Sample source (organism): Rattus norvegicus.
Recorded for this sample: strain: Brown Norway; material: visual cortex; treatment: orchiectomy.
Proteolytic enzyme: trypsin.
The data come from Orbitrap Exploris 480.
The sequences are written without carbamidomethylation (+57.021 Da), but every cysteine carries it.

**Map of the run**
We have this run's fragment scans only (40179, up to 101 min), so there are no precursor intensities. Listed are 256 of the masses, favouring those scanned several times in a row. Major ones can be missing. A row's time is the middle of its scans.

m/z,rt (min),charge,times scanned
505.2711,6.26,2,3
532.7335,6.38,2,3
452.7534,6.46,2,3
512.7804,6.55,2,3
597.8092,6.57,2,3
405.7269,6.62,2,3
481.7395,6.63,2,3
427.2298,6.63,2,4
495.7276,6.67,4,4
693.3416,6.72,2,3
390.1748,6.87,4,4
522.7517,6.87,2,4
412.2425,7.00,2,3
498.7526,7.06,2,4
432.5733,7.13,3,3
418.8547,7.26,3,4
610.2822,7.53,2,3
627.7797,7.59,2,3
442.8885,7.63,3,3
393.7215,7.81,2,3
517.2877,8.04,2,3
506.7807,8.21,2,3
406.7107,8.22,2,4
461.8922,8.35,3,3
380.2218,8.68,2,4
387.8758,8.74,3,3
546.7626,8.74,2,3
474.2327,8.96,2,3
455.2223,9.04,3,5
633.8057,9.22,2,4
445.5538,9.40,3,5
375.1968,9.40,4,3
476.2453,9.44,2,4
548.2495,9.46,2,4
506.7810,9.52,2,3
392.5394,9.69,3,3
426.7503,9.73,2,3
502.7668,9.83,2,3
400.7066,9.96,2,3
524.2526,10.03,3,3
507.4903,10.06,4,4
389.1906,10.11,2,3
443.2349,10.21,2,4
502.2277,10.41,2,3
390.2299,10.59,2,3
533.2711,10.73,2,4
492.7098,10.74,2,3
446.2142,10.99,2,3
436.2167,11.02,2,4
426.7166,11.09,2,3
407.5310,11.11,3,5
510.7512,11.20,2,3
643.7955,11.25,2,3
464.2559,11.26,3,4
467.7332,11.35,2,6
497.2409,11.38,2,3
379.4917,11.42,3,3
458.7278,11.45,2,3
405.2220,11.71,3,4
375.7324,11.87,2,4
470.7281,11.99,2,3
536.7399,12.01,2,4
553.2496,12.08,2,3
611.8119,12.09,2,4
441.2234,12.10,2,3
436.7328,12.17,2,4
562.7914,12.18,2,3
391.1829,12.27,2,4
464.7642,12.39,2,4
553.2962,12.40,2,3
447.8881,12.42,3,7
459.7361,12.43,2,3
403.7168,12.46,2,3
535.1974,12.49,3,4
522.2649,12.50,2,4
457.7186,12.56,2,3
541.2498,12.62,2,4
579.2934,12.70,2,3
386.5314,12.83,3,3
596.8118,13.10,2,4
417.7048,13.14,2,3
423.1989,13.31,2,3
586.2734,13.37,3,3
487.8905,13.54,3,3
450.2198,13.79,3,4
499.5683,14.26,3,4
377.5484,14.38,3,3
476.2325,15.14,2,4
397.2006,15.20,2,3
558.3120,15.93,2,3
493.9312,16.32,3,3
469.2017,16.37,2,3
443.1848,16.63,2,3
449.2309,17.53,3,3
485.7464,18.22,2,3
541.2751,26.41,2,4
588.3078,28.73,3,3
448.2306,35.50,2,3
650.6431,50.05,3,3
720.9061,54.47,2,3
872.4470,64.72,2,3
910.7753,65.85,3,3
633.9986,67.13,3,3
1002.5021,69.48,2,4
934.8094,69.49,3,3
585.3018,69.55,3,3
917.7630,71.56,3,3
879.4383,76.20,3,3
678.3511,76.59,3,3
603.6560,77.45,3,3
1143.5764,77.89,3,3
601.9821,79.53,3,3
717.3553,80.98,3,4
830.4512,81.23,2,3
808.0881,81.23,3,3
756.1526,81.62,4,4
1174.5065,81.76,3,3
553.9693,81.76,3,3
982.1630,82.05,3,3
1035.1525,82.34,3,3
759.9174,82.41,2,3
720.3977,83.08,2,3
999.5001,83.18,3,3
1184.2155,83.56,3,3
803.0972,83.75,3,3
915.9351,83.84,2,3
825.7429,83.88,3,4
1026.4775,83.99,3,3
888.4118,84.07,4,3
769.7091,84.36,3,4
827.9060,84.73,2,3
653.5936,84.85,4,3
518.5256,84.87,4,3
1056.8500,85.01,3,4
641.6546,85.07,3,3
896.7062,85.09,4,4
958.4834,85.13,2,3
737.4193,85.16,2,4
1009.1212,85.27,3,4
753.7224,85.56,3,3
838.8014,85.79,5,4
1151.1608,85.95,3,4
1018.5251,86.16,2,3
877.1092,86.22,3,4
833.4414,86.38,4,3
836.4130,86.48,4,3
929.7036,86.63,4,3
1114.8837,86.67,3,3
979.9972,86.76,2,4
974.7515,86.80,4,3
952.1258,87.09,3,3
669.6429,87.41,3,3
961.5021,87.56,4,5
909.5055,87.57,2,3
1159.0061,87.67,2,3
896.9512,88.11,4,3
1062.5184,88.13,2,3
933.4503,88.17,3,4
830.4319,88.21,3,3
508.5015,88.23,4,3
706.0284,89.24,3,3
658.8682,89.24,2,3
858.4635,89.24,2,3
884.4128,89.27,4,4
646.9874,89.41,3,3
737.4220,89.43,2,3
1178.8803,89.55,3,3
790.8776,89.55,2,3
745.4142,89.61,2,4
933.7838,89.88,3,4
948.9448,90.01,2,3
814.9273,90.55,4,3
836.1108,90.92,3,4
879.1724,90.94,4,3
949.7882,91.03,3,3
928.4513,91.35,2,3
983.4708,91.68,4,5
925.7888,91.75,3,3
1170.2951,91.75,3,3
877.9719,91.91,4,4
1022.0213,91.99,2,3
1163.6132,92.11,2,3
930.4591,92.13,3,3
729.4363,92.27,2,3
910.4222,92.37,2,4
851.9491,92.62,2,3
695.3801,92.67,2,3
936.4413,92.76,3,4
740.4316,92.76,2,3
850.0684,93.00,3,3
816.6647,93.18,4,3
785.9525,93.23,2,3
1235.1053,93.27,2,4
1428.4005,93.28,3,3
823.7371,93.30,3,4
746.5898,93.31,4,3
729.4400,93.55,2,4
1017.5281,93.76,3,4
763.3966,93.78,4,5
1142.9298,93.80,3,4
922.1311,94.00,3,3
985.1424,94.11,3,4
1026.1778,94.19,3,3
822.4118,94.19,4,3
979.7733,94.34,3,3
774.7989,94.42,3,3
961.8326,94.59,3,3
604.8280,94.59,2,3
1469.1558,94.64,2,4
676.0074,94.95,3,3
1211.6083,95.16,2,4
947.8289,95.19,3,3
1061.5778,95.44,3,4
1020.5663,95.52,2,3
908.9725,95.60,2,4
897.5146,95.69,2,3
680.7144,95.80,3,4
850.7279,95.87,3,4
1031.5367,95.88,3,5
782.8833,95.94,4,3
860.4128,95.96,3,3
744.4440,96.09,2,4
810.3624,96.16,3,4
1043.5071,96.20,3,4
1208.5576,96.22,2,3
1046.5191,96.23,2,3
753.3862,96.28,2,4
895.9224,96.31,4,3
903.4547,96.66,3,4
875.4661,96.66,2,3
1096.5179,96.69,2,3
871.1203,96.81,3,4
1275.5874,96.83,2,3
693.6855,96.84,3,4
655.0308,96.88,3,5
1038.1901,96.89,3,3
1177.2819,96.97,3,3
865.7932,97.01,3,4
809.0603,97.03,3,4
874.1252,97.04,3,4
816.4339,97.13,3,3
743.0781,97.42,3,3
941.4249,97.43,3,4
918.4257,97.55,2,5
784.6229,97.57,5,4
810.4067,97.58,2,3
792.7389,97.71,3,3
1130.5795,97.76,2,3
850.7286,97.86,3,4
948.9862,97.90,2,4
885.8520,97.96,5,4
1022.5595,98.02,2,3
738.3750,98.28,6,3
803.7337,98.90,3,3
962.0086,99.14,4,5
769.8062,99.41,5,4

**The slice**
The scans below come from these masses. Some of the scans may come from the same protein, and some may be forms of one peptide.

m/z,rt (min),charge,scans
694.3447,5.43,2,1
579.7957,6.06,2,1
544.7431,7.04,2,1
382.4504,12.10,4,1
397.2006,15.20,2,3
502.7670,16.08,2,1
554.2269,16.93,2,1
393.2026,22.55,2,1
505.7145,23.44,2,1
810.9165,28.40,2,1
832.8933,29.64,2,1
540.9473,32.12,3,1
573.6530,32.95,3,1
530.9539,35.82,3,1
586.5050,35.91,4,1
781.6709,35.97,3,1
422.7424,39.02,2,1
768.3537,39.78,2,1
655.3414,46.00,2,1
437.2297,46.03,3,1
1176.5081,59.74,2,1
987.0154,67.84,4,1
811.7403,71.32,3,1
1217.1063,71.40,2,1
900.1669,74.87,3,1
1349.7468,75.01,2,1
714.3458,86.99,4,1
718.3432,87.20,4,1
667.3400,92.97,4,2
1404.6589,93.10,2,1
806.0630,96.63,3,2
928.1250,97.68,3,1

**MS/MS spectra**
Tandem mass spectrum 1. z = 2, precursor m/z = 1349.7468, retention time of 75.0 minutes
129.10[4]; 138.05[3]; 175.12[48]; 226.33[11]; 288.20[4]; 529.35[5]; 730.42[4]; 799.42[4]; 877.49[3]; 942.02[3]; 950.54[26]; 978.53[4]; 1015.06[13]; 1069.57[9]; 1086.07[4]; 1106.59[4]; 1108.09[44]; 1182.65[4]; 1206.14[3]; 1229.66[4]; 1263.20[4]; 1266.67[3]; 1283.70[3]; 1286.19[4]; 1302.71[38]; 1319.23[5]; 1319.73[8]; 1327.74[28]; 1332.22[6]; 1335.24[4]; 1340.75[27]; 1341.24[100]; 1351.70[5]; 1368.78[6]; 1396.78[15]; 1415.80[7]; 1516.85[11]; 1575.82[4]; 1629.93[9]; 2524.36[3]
Interpreted peaks: 175.12 is y1, 288.20 is y2, 529.35 is y4, 730.42 is y6, 799.42 is b7, 877.49 is y7, 942.02 is y16-NH3(2+), 950.54 is y16(2+), 978.53 is y8, 1015.06 is y17(2+), 1069.57 is b9, 1106.59 is y9, 1108.09 is y19(2+), 1182.65 is b10, 1206.14 is b21(2+), 1266.67 is b11-NH3, 1302.71 is y11, 1340.75 is precursor-H2O(2+), 1341.24 is precursor-NH3(2+), 1368.78 is a12, 1396.78 is b12, 1415.80 is y12, 1516.85 is y13, 1629.93 is y14, 2524.36 is b22
Proposed peptides:
1. KLLEGEENRITIPVQTFSNLQIR | 99%

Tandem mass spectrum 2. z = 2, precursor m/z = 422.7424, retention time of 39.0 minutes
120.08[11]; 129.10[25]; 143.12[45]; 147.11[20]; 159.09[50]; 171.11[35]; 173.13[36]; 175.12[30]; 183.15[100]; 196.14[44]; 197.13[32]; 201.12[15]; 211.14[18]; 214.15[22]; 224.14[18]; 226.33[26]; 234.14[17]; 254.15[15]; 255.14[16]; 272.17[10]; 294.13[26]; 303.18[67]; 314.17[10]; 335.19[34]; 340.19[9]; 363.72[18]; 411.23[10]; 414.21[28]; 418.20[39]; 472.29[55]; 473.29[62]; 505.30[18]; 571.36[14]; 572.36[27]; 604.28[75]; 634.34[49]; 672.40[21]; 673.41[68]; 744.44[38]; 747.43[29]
Interpreted peaks: 129.10 is y1-H2O, 147.11 is y1, 183.15 is a2, 211.14 is b2, 234.14 is y2, 335.19 is y3, 340.19 is b3, 505.30 is y5, 634.34 is y6
Proposed peptides:
1. IPEGLTSK | 98%

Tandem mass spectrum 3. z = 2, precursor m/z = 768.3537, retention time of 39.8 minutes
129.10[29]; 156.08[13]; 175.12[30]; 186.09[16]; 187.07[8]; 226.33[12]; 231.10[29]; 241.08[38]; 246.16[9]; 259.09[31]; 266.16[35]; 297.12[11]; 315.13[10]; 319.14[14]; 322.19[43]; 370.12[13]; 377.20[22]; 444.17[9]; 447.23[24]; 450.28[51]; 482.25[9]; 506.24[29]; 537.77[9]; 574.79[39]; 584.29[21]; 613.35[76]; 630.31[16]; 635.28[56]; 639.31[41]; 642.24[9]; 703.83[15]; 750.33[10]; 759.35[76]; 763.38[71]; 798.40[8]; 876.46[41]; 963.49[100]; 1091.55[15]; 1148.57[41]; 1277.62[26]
Interpreted peaks: 175.12 is y1, 186.09 is internal GQ, 187.07 is internal EG, 231.10 is a2, 241.08 is b2-H2O, 246.16 is y2, 259.09 is b2, 297.12 is internal EGQ-H2O, 315.13 is internal EGQ, 370.12 is b3-H2O, 377.20 is y3, 444.17 is internal EEGQ, 482.25 is y8(2+), 506.24 is y4, 537.77 is y9-NH3(2+), 574.79 is y10(2+), 630.31 is y11-H2O(2+), 635.28 is y5, 639.31 is y11(2+), 642.24 is b6-H2O, 703.83 is y12(2+), 759.35 is precursor-H2O(2+), 763.38 is y6, 876.46 is y7, 963.49 is y8, 1091.55 is y9, 1148.57 is y10, 1277.62 is y11
Proposed peptides:
1. EEEGQSLKEEMAR | 99%

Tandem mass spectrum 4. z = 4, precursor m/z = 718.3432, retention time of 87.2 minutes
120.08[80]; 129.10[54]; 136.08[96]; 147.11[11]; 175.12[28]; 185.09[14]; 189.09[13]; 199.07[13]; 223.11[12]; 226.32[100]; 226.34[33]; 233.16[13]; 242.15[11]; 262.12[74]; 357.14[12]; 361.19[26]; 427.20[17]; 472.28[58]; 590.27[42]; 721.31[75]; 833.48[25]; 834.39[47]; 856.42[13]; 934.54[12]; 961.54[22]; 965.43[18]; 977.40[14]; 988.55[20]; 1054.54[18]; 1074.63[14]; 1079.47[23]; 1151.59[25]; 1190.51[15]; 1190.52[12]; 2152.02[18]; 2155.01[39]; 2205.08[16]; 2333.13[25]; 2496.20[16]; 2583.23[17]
Interpreted peaks: 136.08 is Y immonium, 175.12 is y1, 189.09 is a2, 199.07 is b2-H2O, 357.14 is b4-H2O, 2205.08 is y19, 2333.13 is y20, 2496.20 is y21, 2583.23 is y22
Proposed peptides:
1. ESASYQEALARLEEEGQSLKEEM(ox)AR | 60%
Probably co-isolated: DPDCFKDVVNMLMYHDR, charge 3, m/z 718.99; its peaks: 427.20 is y3, 590.27 is y4, 721.31 is y5, 834.39 is y6, 965.43 is y7, 977.40 is b8, 1079.47 is y8, 1190.51 is b10

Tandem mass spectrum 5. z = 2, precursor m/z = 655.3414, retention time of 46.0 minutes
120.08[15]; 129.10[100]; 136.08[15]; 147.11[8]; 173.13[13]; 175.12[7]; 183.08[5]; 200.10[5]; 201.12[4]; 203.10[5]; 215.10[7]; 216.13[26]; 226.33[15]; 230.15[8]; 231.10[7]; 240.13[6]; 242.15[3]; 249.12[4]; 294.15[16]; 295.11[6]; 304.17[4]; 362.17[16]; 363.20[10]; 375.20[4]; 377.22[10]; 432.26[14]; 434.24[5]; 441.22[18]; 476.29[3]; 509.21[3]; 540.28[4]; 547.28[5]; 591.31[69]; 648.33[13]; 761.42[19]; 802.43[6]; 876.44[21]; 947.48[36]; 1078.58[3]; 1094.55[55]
Interpreted peaks: 120.08 is F immonium, 175.12 is y1, 216.13 is b2, 363.20 is b3, 432.26 is y4, 434.24 is b4, 547.28 is y5, 648.33 is y6, 761.42 is y7, 876.44 is y8, 947.48 is y9, 1094.55 is y10
Proposed peptides:
1. SKFADLTDVASR | 99%

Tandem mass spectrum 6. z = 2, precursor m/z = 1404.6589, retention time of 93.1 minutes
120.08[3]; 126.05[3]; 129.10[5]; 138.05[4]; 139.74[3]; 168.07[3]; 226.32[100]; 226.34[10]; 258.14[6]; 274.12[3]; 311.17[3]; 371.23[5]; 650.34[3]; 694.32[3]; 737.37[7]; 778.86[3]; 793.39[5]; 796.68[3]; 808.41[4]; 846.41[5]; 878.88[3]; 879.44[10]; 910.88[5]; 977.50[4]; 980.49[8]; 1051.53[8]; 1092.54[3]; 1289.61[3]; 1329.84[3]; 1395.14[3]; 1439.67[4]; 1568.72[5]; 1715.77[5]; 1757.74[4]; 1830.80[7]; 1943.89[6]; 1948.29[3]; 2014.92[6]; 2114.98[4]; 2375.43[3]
Interpreted peaks: 120.08 is F immonium, 129.10 is y1-H2O, 258.14 is b2, 274.12 is internal LC, 371.23 is b3, 650.34 is y6, 694.32 is b5, 737.37 is y7, 793.39 is b6, 808.41 is y8, 846.41 is b7-H2O, 879.44 is y9, 977.50 is b8, 980.49 is y10, 1051.53 is y11, 1092.54 is b9, 1395.14 is precursor-H2O(2+), 1439.67 is y14, 1568.72 is y15, 1715.77 is y16, 1830.80 is y17, 1943.89 is y18, 2014.92 is y19
Proposed peptides:
1. EKLCYVALDFEQEMATAASSSSLEK at M+1 | 90%

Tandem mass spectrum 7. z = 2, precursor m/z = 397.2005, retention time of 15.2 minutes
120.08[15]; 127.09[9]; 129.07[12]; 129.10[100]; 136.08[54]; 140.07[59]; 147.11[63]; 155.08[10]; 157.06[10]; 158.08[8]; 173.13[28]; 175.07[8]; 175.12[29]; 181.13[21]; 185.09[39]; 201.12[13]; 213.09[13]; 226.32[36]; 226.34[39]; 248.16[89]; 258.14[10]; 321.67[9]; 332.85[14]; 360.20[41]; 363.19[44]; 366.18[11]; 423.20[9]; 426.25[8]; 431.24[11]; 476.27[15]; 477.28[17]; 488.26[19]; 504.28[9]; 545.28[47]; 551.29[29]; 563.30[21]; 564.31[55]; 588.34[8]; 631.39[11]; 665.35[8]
Interpreted peaks: 129.10 is y1-H2O, 147.11 is y1, 213.09 is b2-H2O, 248.16 is y2, 363.19 is y3, 476.27 is y4, 563.30 is y5
Proposed peptides:
1. ETSLDTK | 99%

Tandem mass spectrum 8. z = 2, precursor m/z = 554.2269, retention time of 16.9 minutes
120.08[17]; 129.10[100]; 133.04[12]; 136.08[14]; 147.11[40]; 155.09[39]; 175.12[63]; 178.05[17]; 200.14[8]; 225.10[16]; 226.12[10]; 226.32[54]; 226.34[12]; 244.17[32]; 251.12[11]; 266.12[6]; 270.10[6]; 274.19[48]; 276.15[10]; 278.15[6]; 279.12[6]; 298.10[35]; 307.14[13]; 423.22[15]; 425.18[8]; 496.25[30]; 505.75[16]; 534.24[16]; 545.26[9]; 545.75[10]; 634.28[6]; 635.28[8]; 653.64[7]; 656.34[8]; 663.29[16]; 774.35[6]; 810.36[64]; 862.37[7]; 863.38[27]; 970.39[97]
Interpreted peaks: 120.08 is F immonium, 133.04 is C(cam) immonium, 175.12 is y1, 270.10 is a2, 298.10 is b2, 534.24 is y4, 663.29 is y5, 810.36 is y6, 970.39 is y7
Proposed peptides:
1. HCFECAQR | 99%

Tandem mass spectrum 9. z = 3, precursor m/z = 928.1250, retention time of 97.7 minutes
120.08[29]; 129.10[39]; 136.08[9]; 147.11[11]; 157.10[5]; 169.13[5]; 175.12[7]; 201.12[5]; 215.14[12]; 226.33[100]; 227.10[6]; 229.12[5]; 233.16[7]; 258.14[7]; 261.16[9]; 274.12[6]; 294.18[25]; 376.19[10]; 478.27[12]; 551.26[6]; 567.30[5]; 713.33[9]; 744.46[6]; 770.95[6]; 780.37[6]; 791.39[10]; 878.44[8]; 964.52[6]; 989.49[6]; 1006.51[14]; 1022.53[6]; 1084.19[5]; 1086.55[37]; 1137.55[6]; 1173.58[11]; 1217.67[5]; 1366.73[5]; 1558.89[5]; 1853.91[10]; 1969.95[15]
Interpreted peaks: nothing assigned
Proposed peptides: unassigned

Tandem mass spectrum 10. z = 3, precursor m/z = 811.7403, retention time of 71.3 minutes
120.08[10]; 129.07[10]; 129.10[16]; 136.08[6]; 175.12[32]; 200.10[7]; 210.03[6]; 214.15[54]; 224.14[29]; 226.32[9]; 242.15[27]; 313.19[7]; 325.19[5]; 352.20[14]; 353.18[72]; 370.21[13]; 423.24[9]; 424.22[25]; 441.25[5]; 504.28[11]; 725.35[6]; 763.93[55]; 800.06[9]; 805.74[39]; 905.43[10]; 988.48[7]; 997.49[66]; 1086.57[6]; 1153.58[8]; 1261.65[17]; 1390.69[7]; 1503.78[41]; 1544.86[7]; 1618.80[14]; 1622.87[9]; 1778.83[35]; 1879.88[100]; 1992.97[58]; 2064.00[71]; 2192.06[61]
Interpreted peaks: 175.12 is y1, 200.10 is internal QA, 214.15 is a2, 224.14 is b2-H2O, 242.15 is b2, 313.19 is internal LQA, 352.20 is b3-H2O, 353.18 is b3-NH3, 370.21 is b3, 423.24 is b4-H2O, 424.22 is b4-NH3, 441.25 is b4, 504.28 is y4, 805.74 is precursor-H2O(3+), 905.43 is y8, 988.48 is y17-NH3(2+), 1261.65 is y11, 1390.69 is y12, 1503.78 is y13, 1618.80 is y14, 1778.83 is y15, 1879.88 is y16, 1992.97 is y17, 2064.00 is y18, 2192.06 is y19
Proposed peptides:
1. QLQALTCDLESLRGTNESLER | 99%

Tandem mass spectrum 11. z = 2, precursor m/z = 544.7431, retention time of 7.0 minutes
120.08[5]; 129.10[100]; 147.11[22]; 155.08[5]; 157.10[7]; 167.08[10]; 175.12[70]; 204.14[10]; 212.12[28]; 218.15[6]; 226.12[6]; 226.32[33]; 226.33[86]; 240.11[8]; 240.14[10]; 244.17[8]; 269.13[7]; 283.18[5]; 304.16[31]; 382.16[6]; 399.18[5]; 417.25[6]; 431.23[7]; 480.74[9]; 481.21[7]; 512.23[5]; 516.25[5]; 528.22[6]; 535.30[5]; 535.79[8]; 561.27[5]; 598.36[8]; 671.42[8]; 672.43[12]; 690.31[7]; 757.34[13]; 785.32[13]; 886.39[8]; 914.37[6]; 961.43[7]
Interpreted peaks: 175.12 is y1, 304.16 is y2, 382.16 is b3-NH3, 399.18 is b3, 528.22 is b4, 561.27 is y4, 690.31 is y5, 785.32 is b6, 914.37 is b7
Proposed peptides:
1. (pyro)-QMREQEER | 99%

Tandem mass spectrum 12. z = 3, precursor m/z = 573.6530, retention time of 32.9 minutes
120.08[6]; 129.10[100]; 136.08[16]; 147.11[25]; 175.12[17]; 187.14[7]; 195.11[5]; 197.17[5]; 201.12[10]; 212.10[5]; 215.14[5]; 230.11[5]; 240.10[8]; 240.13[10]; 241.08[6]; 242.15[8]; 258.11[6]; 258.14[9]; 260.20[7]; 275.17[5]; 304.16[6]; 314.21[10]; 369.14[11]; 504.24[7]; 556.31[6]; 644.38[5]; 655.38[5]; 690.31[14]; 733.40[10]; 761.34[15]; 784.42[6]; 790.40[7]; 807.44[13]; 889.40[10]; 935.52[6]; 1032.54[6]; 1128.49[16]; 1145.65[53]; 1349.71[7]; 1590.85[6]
Interpreted peaks: 129.10 is y1-H2O, 136.08 is Y immonium, 147.11 is y1, 258.14 is y2-NH3, 275.17 is y2, 556.31 is b5, 644.38 is y5, 655.38 is b6, 784.42 is b7, 807.44 is y6, 935.52 is y7, 1349.71 is y11, 1590.85 is y13
Proposed peptides:
1. KLQGEVEKYQQLQK | 99%

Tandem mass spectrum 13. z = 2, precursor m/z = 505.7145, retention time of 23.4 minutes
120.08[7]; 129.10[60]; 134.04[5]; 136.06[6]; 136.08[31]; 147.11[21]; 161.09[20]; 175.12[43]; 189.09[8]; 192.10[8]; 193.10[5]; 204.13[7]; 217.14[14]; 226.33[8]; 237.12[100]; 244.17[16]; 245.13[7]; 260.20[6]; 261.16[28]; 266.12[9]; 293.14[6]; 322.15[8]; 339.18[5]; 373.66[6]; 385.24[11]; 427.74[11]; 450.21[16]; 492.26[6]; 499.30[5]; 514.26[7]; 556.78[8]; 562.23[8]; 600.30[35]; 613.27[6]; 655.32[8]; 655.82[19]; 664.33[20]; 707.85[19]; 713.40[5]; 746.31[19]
Interpreted peaks: 134.04 is y1, 136.08 is Y immonium, 237.12 is a2, 322.15 is internal PSH, 373.66 is y6(2+), 450.21 is internal PSHQ, 562.23 is y4, 613.27 is internal PSHQY, 746.31 is y6
Proposed peptides:
1. TYPSHQYD | 90%

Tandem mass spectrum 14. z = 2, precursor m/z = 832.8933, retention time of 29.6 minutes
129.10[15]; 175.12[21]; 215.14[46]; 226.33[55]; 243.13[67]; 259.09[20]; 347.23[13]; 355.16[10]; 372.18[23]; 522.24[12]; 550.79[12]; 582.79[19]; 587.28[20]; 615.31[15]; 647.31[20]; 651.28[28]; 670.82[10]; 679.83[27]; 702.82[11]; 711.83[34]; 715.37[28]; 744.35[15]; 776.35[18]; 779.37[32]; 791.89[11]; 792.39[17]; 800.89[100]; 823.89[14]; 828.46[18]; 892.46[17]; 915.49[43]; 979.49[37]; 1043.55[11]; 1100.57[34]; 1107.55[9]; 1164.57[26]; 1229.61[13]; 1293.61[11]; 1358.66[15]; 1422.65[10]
Interpreted peaks: 175.12 is y1, 215.14 is a2, 243.13 is b2, 259.09 is internal EE, 372.18 is b3, 522.24 is y4, 550.79 is y10-CH4SO(2+), 582.79 is y10(2+), 587.28 is y5-CH4SO, 615.31 is y11-CH4SO(2+), 647.31 is y11(2+), 651.28 is y5, 679.83 is y12-CH4SO(2+), 702.82 is y12-H2O(2+), 711.83 is y12(2+), 715.37 is y6-CH4SO, 744.35 is y13-CH4SO(2+), 776.35 is y13(2+), 779.37 is y6, 800.89 is precursor-CH4SO(2+), 823.89 is precursor-H2O(2+), 828.46 is y7-CH4SO, 892.46 is y7, 915.49 is y8-CH4SO, 979.49 is y8, 1043.55 is y9-CH4SO, 1100.57 is y10-CH4SO, 1107.55 is y9, 1164.57 is y10, 1229.61 is y11-CH4SO, 1293.61 is y11, 1358.66 is y12-CH4SO, 1422.65 is y12
Proposed peptides:
1. LEEEGQSLKEEM(ox)AR | 99%

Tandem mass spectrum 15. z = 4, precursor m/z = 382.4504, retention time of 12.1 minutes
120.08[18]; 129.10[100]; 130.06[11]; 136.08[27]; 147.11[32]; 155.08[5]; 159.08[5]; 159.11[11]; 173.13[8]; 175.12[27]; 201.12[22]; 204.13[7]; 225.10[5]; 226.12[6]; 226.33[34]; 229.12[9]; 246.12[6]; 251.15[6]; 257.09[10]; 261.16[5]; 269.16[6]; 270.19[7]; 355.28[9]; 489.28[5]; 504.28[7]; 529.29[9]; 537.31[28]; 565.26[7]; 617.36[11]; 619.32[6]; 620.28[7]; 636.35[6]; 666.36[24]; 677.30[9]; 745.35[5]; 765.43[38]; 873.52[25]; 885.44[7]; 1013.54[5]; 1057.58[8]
Interpreted peaks: 129.10 is y1-H2O, 147.11 is y1, 885.44 is y7, 1013.54 is y8
Proposed peptides:
1. DGEVIKESKQEHK | 90%

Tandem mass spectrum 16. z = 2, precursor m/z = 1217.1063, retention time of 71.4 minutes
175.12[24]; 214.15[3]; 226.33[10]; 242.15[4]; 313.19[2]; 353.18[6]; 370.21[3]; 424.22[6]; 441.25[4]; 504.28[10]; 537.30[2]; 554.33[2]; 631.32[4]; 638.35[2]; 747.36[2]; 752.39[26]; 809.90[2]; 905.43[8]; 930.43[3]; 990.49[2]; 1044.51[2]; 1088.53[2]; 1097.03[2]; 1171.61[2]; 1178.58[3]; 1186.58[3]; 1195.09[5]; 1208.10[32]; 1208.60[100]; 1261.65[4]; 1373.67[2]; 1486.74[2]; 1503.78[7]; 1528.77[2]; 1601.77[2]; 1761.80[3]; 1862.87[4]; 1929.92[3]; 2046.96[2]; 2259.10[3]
The same neutral mass as scan 10, at another charge and at about the same time. The peaks in common include scan 10's b2, b3, b4, y1, y4, y8, y11 and y13.
Interpreted peaks: 175.12 is y1, 214.15 is a2, 242.15 is b2, 313.19 is internal LQA, 353.18 is b3-NH3, 370.21 is b3, 424.22 is b4-NH3, 441.25 is b4, 504.28 is y4, 537.30 is b5-NH3, 554.33 is b5, 631.32 is y11(2+), 638.35 is b6-NH3, 747.36 is y6, 752.39 is y13(2+), 809.90 is y14(2+), 905.43 is y8, 930.43 is b8, 1044.51 is y9-NH3, 1208.10 is precursor-H2O(2+), 1208.60 is precursor-NH3(2+), 1261.65 is y11, 1373.67 is y12-NH3, 1486.74 is y13-NH3, 1503.78 is y13, 1528.77 is b13, 1601.77 is y14-NH3, 1761.80 is y15-NH3, 1862.87 is y16-NH3, 1929.92 is b17, 2046.96 is y18-NH3, 2259.10 is b20
Proposed peptides:
1. QLQALTCDLESLRGTNESLER | 99%

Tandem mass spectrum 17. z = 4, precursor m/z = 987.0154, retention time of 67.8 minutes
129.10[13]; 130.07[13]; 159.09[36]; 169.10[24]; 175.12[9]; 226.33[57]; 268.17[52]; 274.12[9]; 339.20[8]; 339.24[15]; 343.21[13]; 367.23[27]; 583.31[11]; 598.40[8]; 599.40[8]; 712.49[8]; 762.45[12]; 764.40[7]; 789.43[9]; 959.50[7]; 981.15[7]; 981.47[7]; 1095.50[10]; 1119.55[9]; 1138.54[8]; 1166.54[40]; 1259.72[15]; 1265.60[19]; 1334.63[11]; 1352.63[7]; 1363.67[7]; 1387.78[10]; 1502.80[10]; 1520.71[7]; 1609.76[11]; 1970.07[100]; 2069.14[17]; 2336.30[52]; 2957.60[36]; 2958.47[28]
Interpreted peaks: 129.10 is y1-H2O, 159.09 is W immonium, 169.10 is internal AP, 268.17 is internal PAV, 274.12 is internal SW, 339.20 is internal APAV, 367.23 is internal PAVV, 583.31 is internal PGSLID, 762.45 is y6, 764.40 is b7, 1095.50 is b10, 1138.54 is a11, 1166.54 is b11, 1259.72 is y11, 1265.60 is b12, 1334.63 is b13-H2O, 1352.63 is b13, 1387.78 is y12, 1502.80 is y13, 1520.71 is b14-H2O, 1609.76 is b15, 1970.07 is y18, 2069.14 is y19, 2336.30 is y22
Proposed peptides:
1. INNAHTIGCNAVSWAPAVVPGSLIDQPSGQKPNYIKK | 90%

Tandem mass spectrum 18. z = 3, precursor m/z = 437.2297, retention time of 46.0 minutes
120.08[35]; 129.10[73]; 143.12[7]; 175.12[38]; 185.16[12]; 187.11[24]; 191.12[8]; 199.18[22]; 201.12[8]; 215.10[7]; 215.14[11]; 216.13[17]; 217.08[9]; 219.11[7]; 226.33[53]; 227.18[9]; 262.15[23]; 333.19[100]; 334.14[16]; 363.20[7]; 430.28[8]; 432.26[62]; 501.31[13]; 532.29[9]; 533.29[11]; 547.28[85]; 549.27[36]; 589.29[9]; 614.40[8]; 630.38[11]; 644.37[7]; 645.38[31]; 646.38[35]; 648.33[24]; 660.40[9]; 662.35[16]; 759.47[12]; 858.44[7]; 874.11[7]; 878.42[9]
The same neutral mass as scan 5, in a different charge state and at about the same time. The peaks in common include that scan's b2, b3, y1, y4, y5 and y6.
Interpreted peaks: 120.08 is F immonium, 175.12 is y1, 187.11 is internal DV-CO, 191.12 is internal FA-CO, 215.10 is internal DV, 215.14 is internal LT, 216.13 is b2, 217.08 is internal TD, 219.11 is internal FA, 262.15 is y2, 333.19 is y3, 334.14 is internal FAD, 363.20 is b3, 432.26 is y4, 547.28 is y5, 549.27 is b5, 648.33 is y6, 662.35 is b6, 858.44 is y8-H2O, 878.42 is b8
Proposed peptides:
1. SKFADLTDVASR | 99%

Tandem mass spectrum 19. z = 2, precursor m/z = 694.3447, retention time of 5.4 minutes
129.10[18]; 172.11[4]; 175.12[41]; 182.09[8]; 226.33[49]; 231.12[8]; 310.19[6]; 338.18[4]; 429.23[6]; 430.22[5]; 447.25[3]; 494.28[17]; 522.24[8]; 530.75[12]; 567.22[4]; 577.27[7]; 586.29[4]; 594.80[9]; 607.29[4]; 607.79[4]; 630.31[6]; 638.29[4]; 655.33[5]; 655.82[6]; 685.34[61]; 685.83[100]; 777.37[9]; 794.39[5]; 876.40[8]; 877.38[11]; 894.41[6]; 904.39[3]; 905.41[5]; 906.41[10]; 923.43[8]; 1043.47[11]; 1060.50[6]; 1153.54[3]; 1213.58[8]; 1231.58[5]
Interpreted peaks: 172.11 is a2, 175.12 is y1, 182.09 is b2-H2O, 310.19 is b3-H2O, 447.25 is b4-H2O, 494.28 is y3, 522.24 is y8-NH3(2+), 530.75 is y8(2+), 577.27 is b5-NH3, 586.29 is y9-NH3(2+), 594.80 is y9(2+), 607.29 is b10(2+), 607.79 is b10(2+) 13C, 630.31 is y10(2+), 685.34 is precursor-H2O(2+), 685.83 is precursor-NH3(2+), 777.37 is y6-NH3, 794.39 is y6, 876.40 is b8-H2O, 877.38 is b8-NH3, 894.41 is b8, 906.41 is y7-NH3, 923.43 is y7, 1043.47 is y8-NH3, 1060.50 is y8, 1213.58 is b10
Proposed peptides:
1. QAKHEANDYRR | 99%

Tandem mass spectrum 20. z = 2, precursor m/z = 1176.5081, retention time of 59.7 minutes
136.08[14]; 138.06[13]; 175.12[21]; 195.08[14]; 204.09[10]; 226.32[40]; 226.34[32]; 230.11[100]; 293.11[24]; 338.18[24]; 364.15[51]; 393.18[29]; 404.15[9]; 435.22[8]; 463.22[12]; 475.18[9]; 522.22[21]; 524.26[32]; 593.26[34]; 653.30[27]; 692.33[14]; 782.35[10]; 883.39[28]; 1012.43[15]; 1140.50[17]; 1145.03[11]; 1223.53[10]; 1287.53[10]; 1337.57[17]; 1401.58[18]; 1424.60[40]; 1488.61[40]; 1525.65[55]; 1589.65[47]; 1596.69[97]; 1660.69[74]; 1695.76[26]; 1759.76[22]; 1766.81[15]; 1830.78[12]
Interpreted peaks: 136.08 is Y immonium, 175.12 is y1, 230.11 is b2, 293.11 is internal YE, 338.18 is y2, 364.15 is internal YEA, 393.18 is b3, 463.22 is internal YEAV, 522.22 is b4, 524.26 is y3, 593.26 is b5, 653.30 is y4, 692.33 is b6, 782.35 is y5, 883.39 is y6, 1012.43 is y7, 1140.50 is y8, 1223.53 is y9-CH4SO, 1287.53 is y9, 1337.57 is y10-CH4SO, 1401.58 is y10, 1424.60 is y11-CH4SO, 1488.61 is y11, 1525.65 is y12-CH4SO, 1589.65 is y12, 1596.69 is y13-CH4SO, 1660.69 is y13, 1695.76 is y14-CH4SO, 1759.76 is y14, 1766.81 is y15-CH4SO, 1830.78 is y15
Proposed peptides:
1. TQYEAVATSNM(ox)QETEEWYR | 99%

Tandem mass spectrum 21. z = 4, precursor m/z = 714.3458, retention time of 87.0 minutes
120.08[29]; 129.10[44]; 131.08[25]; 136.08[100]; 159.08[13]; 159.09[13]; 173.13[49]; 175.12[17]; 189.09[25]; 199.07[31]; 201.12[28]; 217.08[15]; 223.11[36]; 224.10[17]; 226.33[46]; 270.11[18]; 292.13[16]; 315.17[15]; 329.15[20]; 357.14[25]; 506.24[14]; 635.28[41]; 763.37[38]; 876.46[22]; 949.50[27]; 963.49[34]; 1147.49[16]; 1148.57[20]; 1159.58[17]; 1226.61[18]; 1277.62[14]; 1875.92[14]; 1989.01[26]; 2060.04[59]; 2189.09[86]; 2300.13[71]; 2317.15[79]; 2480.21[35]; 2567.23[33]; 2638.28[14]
Relative to scan 3, this peptide measures about 1318.66 Da heavier. Recurring here: scan 3's y1, y4, y5, y7, y8, y10 and y11.
Interpreted peaks: 131.08 is internal SA-CO, 136.08 is Y immonium, 159.08 is internal SA, 173.13 is internal SL-CO, 175.12 is y1, 189.09 is a2, 199.07 is b2-H2O, 201.12 is internal SL, 217.08 is b2, 270.11 is b3-H2O, 292.13 is internal YQ, 329.15 is internal QEA, 357.14 is b4-H2O, 506.24 is y4, 635.28 is y5, 876.46 is y7, 963.49 is y8, 1148.57 is y10, 1277.62 is y11, 1875.92 is y16, 1989.01 is y17, 2060.04 is y18, 2189.09 is y19, 2300.13 is y20-NH3, 2317.15 is y20, 2480.21 is y21, 2567.23 is y22, 2638.28 is y23
Proposed peptides:
1. ESASYQEALARLEEEGQSLKEEMAR | 99%

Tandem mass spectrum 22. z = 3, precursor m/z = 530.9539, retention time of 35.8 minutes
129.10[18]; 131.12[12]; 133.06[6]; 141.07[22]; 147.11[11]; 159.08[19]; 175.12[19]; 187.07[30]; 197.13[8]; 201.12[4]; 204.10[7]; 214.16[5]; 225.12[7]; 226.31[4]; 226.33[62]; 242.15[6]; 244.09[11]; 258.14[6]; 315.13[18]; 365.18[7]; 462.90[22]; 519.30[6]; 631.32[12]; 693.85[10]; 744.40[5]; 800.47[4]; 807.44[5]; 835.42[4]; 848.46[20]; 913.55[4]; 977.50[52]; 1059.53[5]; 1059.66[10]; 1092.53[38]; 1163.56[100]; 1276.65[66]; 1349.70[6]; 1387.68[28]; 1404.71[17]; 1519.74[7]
Against scan 12, this peptide measures about 128.10 Da lighter. Shared peaks include that scan's y1, y6 and y11.
Interpreted peaks: 129.10 is y1-H2O, 147.11 is y1, 214.16 is a2, 225.12 is b2-NH3, 242.15 is b2, 258.14 is y2-NH3, 807.44 is y6, 1349.70 is y11
Proposed peptides:
1. LQGEVEKYQQLQK | 90%
Probably co-isolated: ADQLADESLESTRR, charge 3, m/z 530.93; its peaks: 175.12 is y1, 187.07 is b2, 315.13 is b3, 519.30 is y4, 848.46 is y7, 977.50 is y8, 1092.53 is y9, 1163.56 is y10, 1276.65 is y11, 1404.71 is y12, 1519.74 is y13

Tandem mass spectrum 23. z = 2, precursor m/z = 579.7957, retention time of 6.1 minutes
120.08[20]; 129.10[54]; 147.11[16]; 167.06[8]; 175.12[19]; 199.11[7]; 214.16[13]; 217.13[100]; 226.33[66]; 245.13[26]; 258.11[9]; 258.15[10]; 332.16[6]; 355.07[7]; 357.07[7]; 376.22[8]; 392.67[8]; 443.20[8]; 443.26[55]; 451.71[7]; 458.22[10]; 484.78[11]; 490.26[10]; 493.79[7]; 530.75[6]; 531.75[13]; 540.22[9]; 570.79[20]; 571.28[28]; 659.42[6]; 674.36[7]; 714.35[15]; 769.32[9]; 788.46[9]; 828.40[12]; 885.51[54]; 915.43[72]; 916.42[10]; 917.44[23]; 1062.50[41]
Interpreted peaks: 175.12 is y1, 214.16 is a2, 570.79 is precursor-H2O(2+), 571.28 is precursor-NH3(2+), 674.36 is y5, 917.44 is y7
Proposed peptides:
1. QLNENKQER | 90%

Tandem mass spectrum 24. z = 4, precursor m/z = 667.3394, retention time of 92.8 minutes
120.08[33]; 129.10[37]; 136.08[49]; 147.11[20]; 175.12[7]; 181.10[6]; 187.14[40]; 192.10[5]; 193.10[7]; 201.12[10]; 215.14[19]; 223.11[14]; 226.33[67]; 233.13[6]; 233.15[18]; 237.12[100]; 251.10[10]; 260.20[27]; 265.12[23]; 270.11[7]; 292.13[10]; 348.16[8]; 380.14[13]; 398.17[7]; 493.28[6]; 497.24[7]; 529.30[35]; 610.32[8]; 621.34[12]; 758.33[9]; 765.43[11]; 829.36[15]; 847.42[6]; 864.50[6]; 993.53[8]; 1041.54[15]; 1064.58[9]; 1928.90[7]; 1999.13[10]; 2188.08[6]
Interpreted peaks: 120.08 is F immonium, 129.10 is y1-H2O, 136.08 is Y immonium, 147.11 is y1, 187.14 is internal TI-CO, 215.14 is internal TI, 237.12 is a2, 260.20 is y2, 265.12 is b2, 270.11 is internal PGD, 292.13 is internal YQ, 348.16 is b3-H2O, 529.30 is y5, 765.43 is y7, 864.50 is y8, 993.53 is y9, 1064.58 is y10, 2188.08 is y19
Proposed peptides:
1. TYTIYQELEKDFAAEVVHPGDLK | 90%

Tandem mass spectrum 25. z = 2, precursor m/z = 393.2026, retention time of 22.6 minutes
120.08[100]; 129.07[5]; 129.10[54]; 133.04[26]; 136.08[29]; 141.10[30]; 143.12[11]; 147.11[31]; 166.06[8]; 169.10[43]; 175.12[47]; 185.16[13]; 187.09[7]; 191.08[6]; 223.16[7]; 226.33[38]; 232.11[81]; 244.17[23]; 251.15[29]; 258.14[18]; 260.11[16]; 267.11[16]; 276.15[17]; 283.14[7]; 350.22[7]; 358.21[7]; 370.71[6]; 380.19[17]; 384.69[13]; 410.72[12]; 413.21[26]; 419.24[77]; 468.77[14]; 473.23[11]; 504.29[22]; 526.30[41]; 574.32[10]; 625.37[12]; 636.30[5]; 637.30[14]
Interpreted peaks: 129.10 is y1-H2O, 133.04 is a1, 147.11 is y1, 232.11 is a2, 244.17 is y2, 260.11 is b2, 380.19 is internal PQGP, 384.69 is precursor-NH3(2+), 526.30 is y5, 625.37 is y6
Proposed peptides:
1. CVPQGPK | 95%

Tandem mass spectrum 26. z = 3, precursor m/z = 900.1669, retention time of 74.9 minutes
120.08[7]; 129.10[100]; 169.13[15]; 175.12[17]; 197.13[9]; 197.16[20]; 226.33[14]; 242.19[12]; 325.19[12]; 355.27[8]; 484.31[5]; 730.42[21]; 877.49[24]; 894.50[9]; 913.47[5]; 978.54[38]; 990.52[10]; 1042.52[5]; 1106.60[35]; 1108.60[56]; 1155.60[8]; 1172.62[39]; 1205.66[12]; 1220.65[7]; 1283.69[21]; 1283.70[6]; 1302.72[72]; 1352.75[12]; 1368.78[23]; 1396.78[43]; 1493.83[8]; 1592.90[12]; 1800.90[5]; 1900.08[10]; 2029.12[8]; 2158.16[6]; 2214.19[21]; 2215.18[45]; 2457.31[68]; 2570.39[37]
Same neutral mass as scan 1, at another charge and at about the same time. Shared peaks include that scan's b12, y1, y6, y7, y8, y9 and y11.
Interpreted peaks: 120.08 is F immonium, 169.13 is b3-H2O(2+), 175.12 is y1, 197.13 is internal PV, 242.19 is b2, 325.19 is internal PVQ, 355.27 is b3, 484.31 is b4, 730.42 is y6, 877.49 is y7, 894.50 is precursor-NH3(3+), 913.47 is b8, 978.54 is y8, 1106.60 is y9, 1172.62 is y20(2+), 1205.66 is y10, 1220.65 is y21-NH3(2+), 1283.69 is b11, 1302.72 is y11, 1368.78 is a12, 1396.78 is b12, 1493.83 is b13, 1592.90 is b14, 1900.08 is y16, 2029.12 is y17, 2158.16 is y18, 2215.18 is y19, 2457.31 is y21, 2570.39 is y22
Proposed peptides:
1. KLLEGEENRITIPVQTFSNLQIR | 99%

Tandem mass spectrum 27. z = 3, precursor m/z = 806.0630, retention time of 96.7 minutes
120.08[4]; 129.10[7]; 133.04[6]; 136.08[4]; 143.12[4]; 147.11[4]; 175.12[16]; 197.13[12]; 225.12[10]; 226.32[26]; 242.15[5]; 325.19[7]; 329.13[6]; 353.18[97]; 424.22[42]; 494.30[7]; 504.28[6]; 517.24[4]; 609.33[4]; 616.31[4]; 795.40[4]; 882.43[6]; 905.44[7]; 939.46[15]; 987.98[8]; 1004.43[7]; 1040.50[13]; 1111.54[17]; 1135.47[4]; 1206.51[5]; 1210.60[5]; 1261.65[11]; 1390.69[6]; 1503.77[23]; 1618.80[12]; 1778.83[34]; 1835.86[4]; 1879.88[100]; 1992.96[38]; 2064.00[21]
Against scan 16, this peptide measures about 17.03 Da lighter. The peaks in common include that scan's y1, y4, y8, y11 and y13. Moved by the same mass: that scan's b2 to 225.12, b3 to 353.18, b4 to 424.22.
Interpreted peaks: 133.04 is C(cam) immonium, 175.12 is y1, 197.13 is a2, 225.12 is b2, 242.15 is internal LQ, 325.19 is a3, 353.18 is b3, 424.22 is b4, 504.28 is y4, 905.44 is y8, 987.98 is y17-H2O(2+), 1261.65 is y11, 1390.69 is y12, 1503.77 is y13, 1618.80 is y14, 1778.83 is y15, 1879.88 is y16, 1992.96 is y17, 2064.00 is y18
Proposed peptides:
1. (pyro)-QLQALTCDLESLRGTNESLER | 99%
Probably co-isolated: VSCLGVTDDGMAVATGSWDSFLK, charge 3, m/z 806.04; its peaks: 147.11 is y1, 494.30 is y4, 517.24 is b5, 609.33 is y5, 616.31 is b6, 795.40 is y6, 882.43 is y7, 939.46 is y8, 1004.43 is b10, 1040.50 is y9, 1111.54 is y10, 1135.47 is b11, 1206.51 is b12, 1210.60 is y11

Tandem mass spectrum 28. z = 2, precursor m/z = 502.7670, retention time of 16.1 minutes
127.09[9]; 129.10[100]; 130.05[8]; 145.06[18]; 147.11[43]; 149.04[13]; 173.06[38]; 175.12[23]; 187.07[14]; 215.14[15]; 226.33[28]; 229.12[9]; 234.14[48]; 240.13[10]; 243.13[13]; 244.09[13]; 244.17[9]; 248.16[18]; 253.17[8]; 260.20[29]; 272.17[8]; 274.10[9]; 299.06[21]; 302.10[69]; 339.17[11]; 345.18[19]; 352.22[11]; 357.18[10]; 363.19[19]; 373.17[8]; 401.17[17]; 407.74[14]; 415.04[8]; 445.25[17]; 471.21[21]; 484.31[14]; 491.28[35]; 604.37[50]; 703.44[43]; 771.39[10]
Relative to scan 15, the neutral mass is about 522.25 Da lighter. Shared peaks include scan 15's y1. Shifted by that mass: scan 15's y7 to 363.19 (y3 here), y8 to 491.28 (y4 here).
Interpreted peaks: 129.10 is y1-H2O, 145.06 is a2, 147.11 is y1, 173.06 is b2, 187.07 is internal GE, 229.12 is internal EV, 234.14 is y2, 274.10 is a3, 302.10 is b3, 345.18 is y3-H2O, 352.22 is y6(2+), 363.19 is y3, 373.17 is a4, 401.17 is b4, 407.74 is y7-H2O(2+), 445.25 is y8(2+), 491.28 is y4, 604.37 is y5, 703.44 is y6, 771.39 is b7
Proposed peptides:
1. DGEVIKESK | 99%

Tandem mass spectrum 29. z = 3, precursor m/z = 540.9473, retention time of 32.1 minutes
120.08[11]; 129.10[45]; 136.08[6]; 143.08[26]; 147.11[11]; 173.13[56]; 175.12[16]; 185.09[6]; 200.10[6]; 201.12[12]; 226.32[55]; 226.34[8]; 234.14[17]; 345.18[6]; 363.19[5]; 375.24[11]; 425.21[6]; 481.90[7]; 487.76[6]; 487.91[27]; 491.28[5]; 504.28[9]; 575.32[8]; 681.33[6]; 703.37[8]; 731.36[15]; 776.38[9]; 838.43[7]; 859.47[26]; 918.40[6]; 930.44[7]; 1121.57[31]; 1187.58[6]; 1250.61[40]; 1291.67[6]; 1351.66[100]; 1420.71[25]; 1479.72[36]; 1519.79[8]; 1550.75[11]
Against scan 28, the neutral mass is about 616.30 Da heavier. Recurring here: scan 28's y1, y2, y3 and y4. Moved by the same mass: scan 28's b3 to 918.40 (b8 here).
Interpreted peaks: 129.10 is y1-H2O, 147.11 is y1, 173.13 is a2, 201.12 is b2, 234.14 is y2, 345.18 is y3-H2O, 363.19 is y3, 491.28 is y4, 918.40 is b8, 1291.67 is y11, 1420.71 is y12, 1519.79 is y13
Proposed peptides:
1. TVEMRDGEVIKESK | 99%
Probably co-isolated: AAQTEFDRQAEVTR, charge 3, m/z 541.27; its peaks: 143.08 is b2, 175.12 is y1, 375.24 is y3, 504.28 is y4, 575.32 is y5, 703.37 is y6, 859.47 is y7, 1121.57 is y9, 1250.61 is y10, 1351.66 is y11, 1479.72 is y12, 1550.75 is y13

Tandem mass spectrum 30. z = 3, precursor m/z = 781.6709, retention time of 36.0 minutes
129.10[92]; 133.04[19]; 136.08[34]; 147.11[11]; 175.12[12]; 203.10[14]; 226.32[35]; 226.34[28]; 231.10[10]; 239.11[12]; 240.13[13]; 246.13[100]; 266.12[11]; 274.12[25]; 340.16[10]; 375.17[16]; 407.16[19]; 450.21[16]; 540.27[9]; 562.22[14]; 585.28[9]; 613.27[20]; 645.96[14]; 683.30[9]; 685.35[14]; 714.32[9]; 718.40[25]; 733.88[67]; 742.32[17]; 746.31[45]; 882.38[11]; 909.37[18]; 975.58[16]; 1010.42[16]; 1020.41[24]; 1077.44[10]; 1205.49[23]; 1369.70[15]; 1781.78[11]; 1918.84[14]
Interpreted peaks: 133.04 is a1, 136.08 is Y immonium, 203.10 is internal TT, 239.11 is internal TH, 246.13 is a2, 266.12 is internal HQ, 274.12 is b2, 340.16 is internal TTH, 375.17 is b3, 407.16 is y3-H2O, 450.21 is internal PSHQ, 562.22 is y4, 585.28 is a5, 613.27 is b5, 742.32 is b6, 746.31 is y6, 882.38 is b15-H2O(2+), 909.37 is y7, 1010.42 is y8, 1020.41 is b8, 1205.49 is b10, 1781.78 is b15, 1918.84 is b16
Proposed peptides:
1. CLTTHEYDGQKTYPSHQYD | 99%

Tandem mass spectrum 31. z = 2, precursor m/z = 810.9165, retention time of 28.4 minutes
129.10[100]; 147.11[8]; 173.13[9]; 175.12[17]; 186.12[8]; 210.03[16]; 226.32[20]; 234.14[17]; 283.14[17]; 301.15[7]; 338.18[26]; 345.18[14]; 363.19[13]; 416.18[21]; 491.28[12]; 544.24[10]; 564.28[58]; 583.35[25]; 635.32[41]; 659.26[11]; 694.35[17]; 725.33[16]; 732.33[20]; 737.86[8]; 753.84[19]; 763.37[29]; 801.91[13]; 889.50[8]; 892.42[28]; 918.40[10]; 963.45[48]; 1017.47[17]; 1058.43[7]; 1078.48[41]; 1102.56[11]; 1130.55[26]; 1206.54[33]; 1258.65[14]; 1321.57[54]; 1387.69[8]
The same neutral mass as scan 29, at another charge, but 4 min earlier. The peaks in common include scan 29's b8, y1, y2, y3 and y4.
Interpreted peaks: 129.10 is y1-H2O, 147.11 is y1, 173.13 is a2, 234.14 is y2, 345.18 is y3-H2O, 363.19 is y3, 491.28 is y4, 694.35 is b12(2+), 732.33 is b6, 737.86 is b13(2+), 801.91 is precursor-H2O(2+), 889.50 is y8, 918.40 is b8, 1017.47 is b9, 1102.56 is a10, 1130.55 is b10, 1258.65 is b11, 1387.69 is b12
Proposed peptides:
1. TVEMRDGEVIKESK | 99%

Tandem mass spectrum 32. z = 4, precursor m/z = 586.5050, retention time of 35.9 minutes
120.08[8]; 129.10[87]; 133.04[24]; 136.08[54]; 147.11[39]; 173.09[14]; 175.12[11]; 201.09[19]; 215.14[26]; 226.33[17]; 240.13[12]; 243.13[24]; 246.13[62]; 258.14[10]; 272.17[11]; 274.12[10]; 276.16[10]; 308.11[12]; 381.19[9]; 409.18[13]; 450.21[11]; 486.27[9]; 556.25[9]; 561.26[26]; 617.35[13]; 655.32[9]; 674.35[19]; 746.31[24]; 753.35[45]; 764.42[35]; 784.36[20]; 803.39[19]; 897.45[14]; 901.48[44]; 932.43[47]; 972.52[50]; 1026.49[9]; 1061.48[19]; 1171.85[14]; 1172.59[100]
Interpreted peaks: 133.04 is a1, 136.08 is Y immonium, 246.13 is a2, 274.12 is b2, 746.31 is y6
Proposed peptides:
1. CLTTHEYDGQKTYPSHQYD | 60%
Probably co-isolated: AEAHFVELEK, charge 2, m/z 586.80; its peaks: 147.11 is y1, 201.09 is b2, 276.16 is y2, 409.18 is b4, 556.25 is b5, 617.35 is y5, 655.32 is b6, 764.42 is y6, 784.36 is b7, 897.45 is b8, 901.48 is y7, 972.52 is y8, 1026.49 is b9

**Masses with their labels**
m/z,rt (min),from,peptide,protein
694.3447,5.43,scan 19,QAKHEANDYRR,Gfap
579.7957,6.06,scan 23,QLNENKQER,U2af2
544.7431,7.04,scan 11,(pyro)-QMREQEER,Gfap
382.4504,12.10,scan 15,DGEVIKESKQEHK,Gfap
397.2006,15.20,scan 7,ETSLDTK,Gfap
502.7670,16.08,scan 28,DGEVIKESK,Gfap
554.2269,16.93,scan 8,HCFECAQR,Agfg2
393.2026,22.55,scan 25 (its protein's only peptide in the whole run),CVPQGPK,Col4a1 (rests on one peptide)
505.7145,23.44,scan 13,TYPSHQYD,"Biliverdin reductase B (Flavin reductase (NADPH)) (Predicted), isoform CRA_c (A6J9C7)"
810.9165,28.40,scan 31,TVEMRDGEVIKESK,Gfap
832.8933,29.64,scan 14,LEEEGQSLKEEM(ox)AR,Gfap
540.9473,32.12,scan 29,TVEMRDGEVIKESK,Gfap
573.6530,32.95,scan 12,KLQGEVEKYQQLQK,Pfdn6
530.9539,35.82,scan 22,LQGEVEKYQQLQK,Pfdn6
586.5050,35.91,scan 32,CLTTHEYDGQKTYPSHQYD (uncertain),"Biliverdin reductase B (Flavin reductase (NADPH)) (Predicted), isoform CRA_c (A6J9C7), if the peptide is right"
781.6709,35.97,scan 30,CLTTHEYDGQKTYPSHQYD,"Biliverdin reductase B (Flavin reductase (NADPH)) (Predicted), isoform CRA_c (A6J9C7)"
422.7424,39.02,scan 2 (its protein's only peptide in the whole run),IPEGLTSK,Zfyve16 (rests on one peptide)
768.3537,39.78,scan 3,EEEGQSLKEEMAR,Gfap
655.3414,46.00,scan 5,SKFADLTDVASR,Gfap
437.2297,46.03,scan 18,SKFADLTDVASR,Gfap
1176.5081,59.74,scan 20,TQYEAVATSNM(ox)QETEEWYR,Gfap
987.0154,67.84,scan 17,INNAHTIGCNAVSWAPAVVPGSLIDQPSGQKPNYIKK,Sec13
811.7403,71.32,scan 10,QLQALTCDLESLRGTNESLER,Gfap
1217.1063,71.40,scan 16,QLQALTCDLESLRGTNESLER,Gfap
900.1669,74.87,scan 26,KLLEGEENRITIPVQTFSNLQIR,Gfap
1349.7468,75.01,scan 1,KLLEGEENRITIPVQTFSNLQIR,Gfap
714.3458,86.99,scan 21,ESASYQEALARLEEEGQSLKEEMAR,Gfap
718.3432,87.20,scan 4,ESASYQEALARLEEEGQSLKEEM(ox)AR (uncertain),"Gfap, if the peptide is right"
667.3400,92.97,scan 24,TYTIYQELEKDFAAEVVHPGDLK,Yars1
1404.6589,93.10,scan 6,EKLCYVALDFEQEMATAASSSSLEK at M+1,Actg1 (or a close relative)
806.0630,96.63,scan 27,(pyro)-QLQALTCDLESLRGTNESLER,Gfap
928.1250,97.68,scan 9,unknown,-

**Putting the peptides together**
- Scans 1, 3, 5, 7, 10, 11, 14, 15, 16, 18, 19, 20, 21, 26, 27, 28, 29 and 31: 13 peptides of Glial fibrillary acidic protein (Gfap, P47819). These scans cover residues 238-268, 275-314, 318-342, 366-395 and 410-427 of its 430 residues. Scan 4 may belong here too.
- Scans 12 and 22: 2 peptides of Prefoldin subunit 6 (Pfdn6, F7EQJ2). These scans cover residues 8-21 of its 127 residues.
- Scans 13 and 30: 2 peptides of Biliverdin reductase B (Flavin reductase (NADPH)) (Predicted), isoform CRA_c (Blvrb_predicted, A6J9C7). These scans cover residues 158-176 of its 176 residues. Scan 32 may belong here too.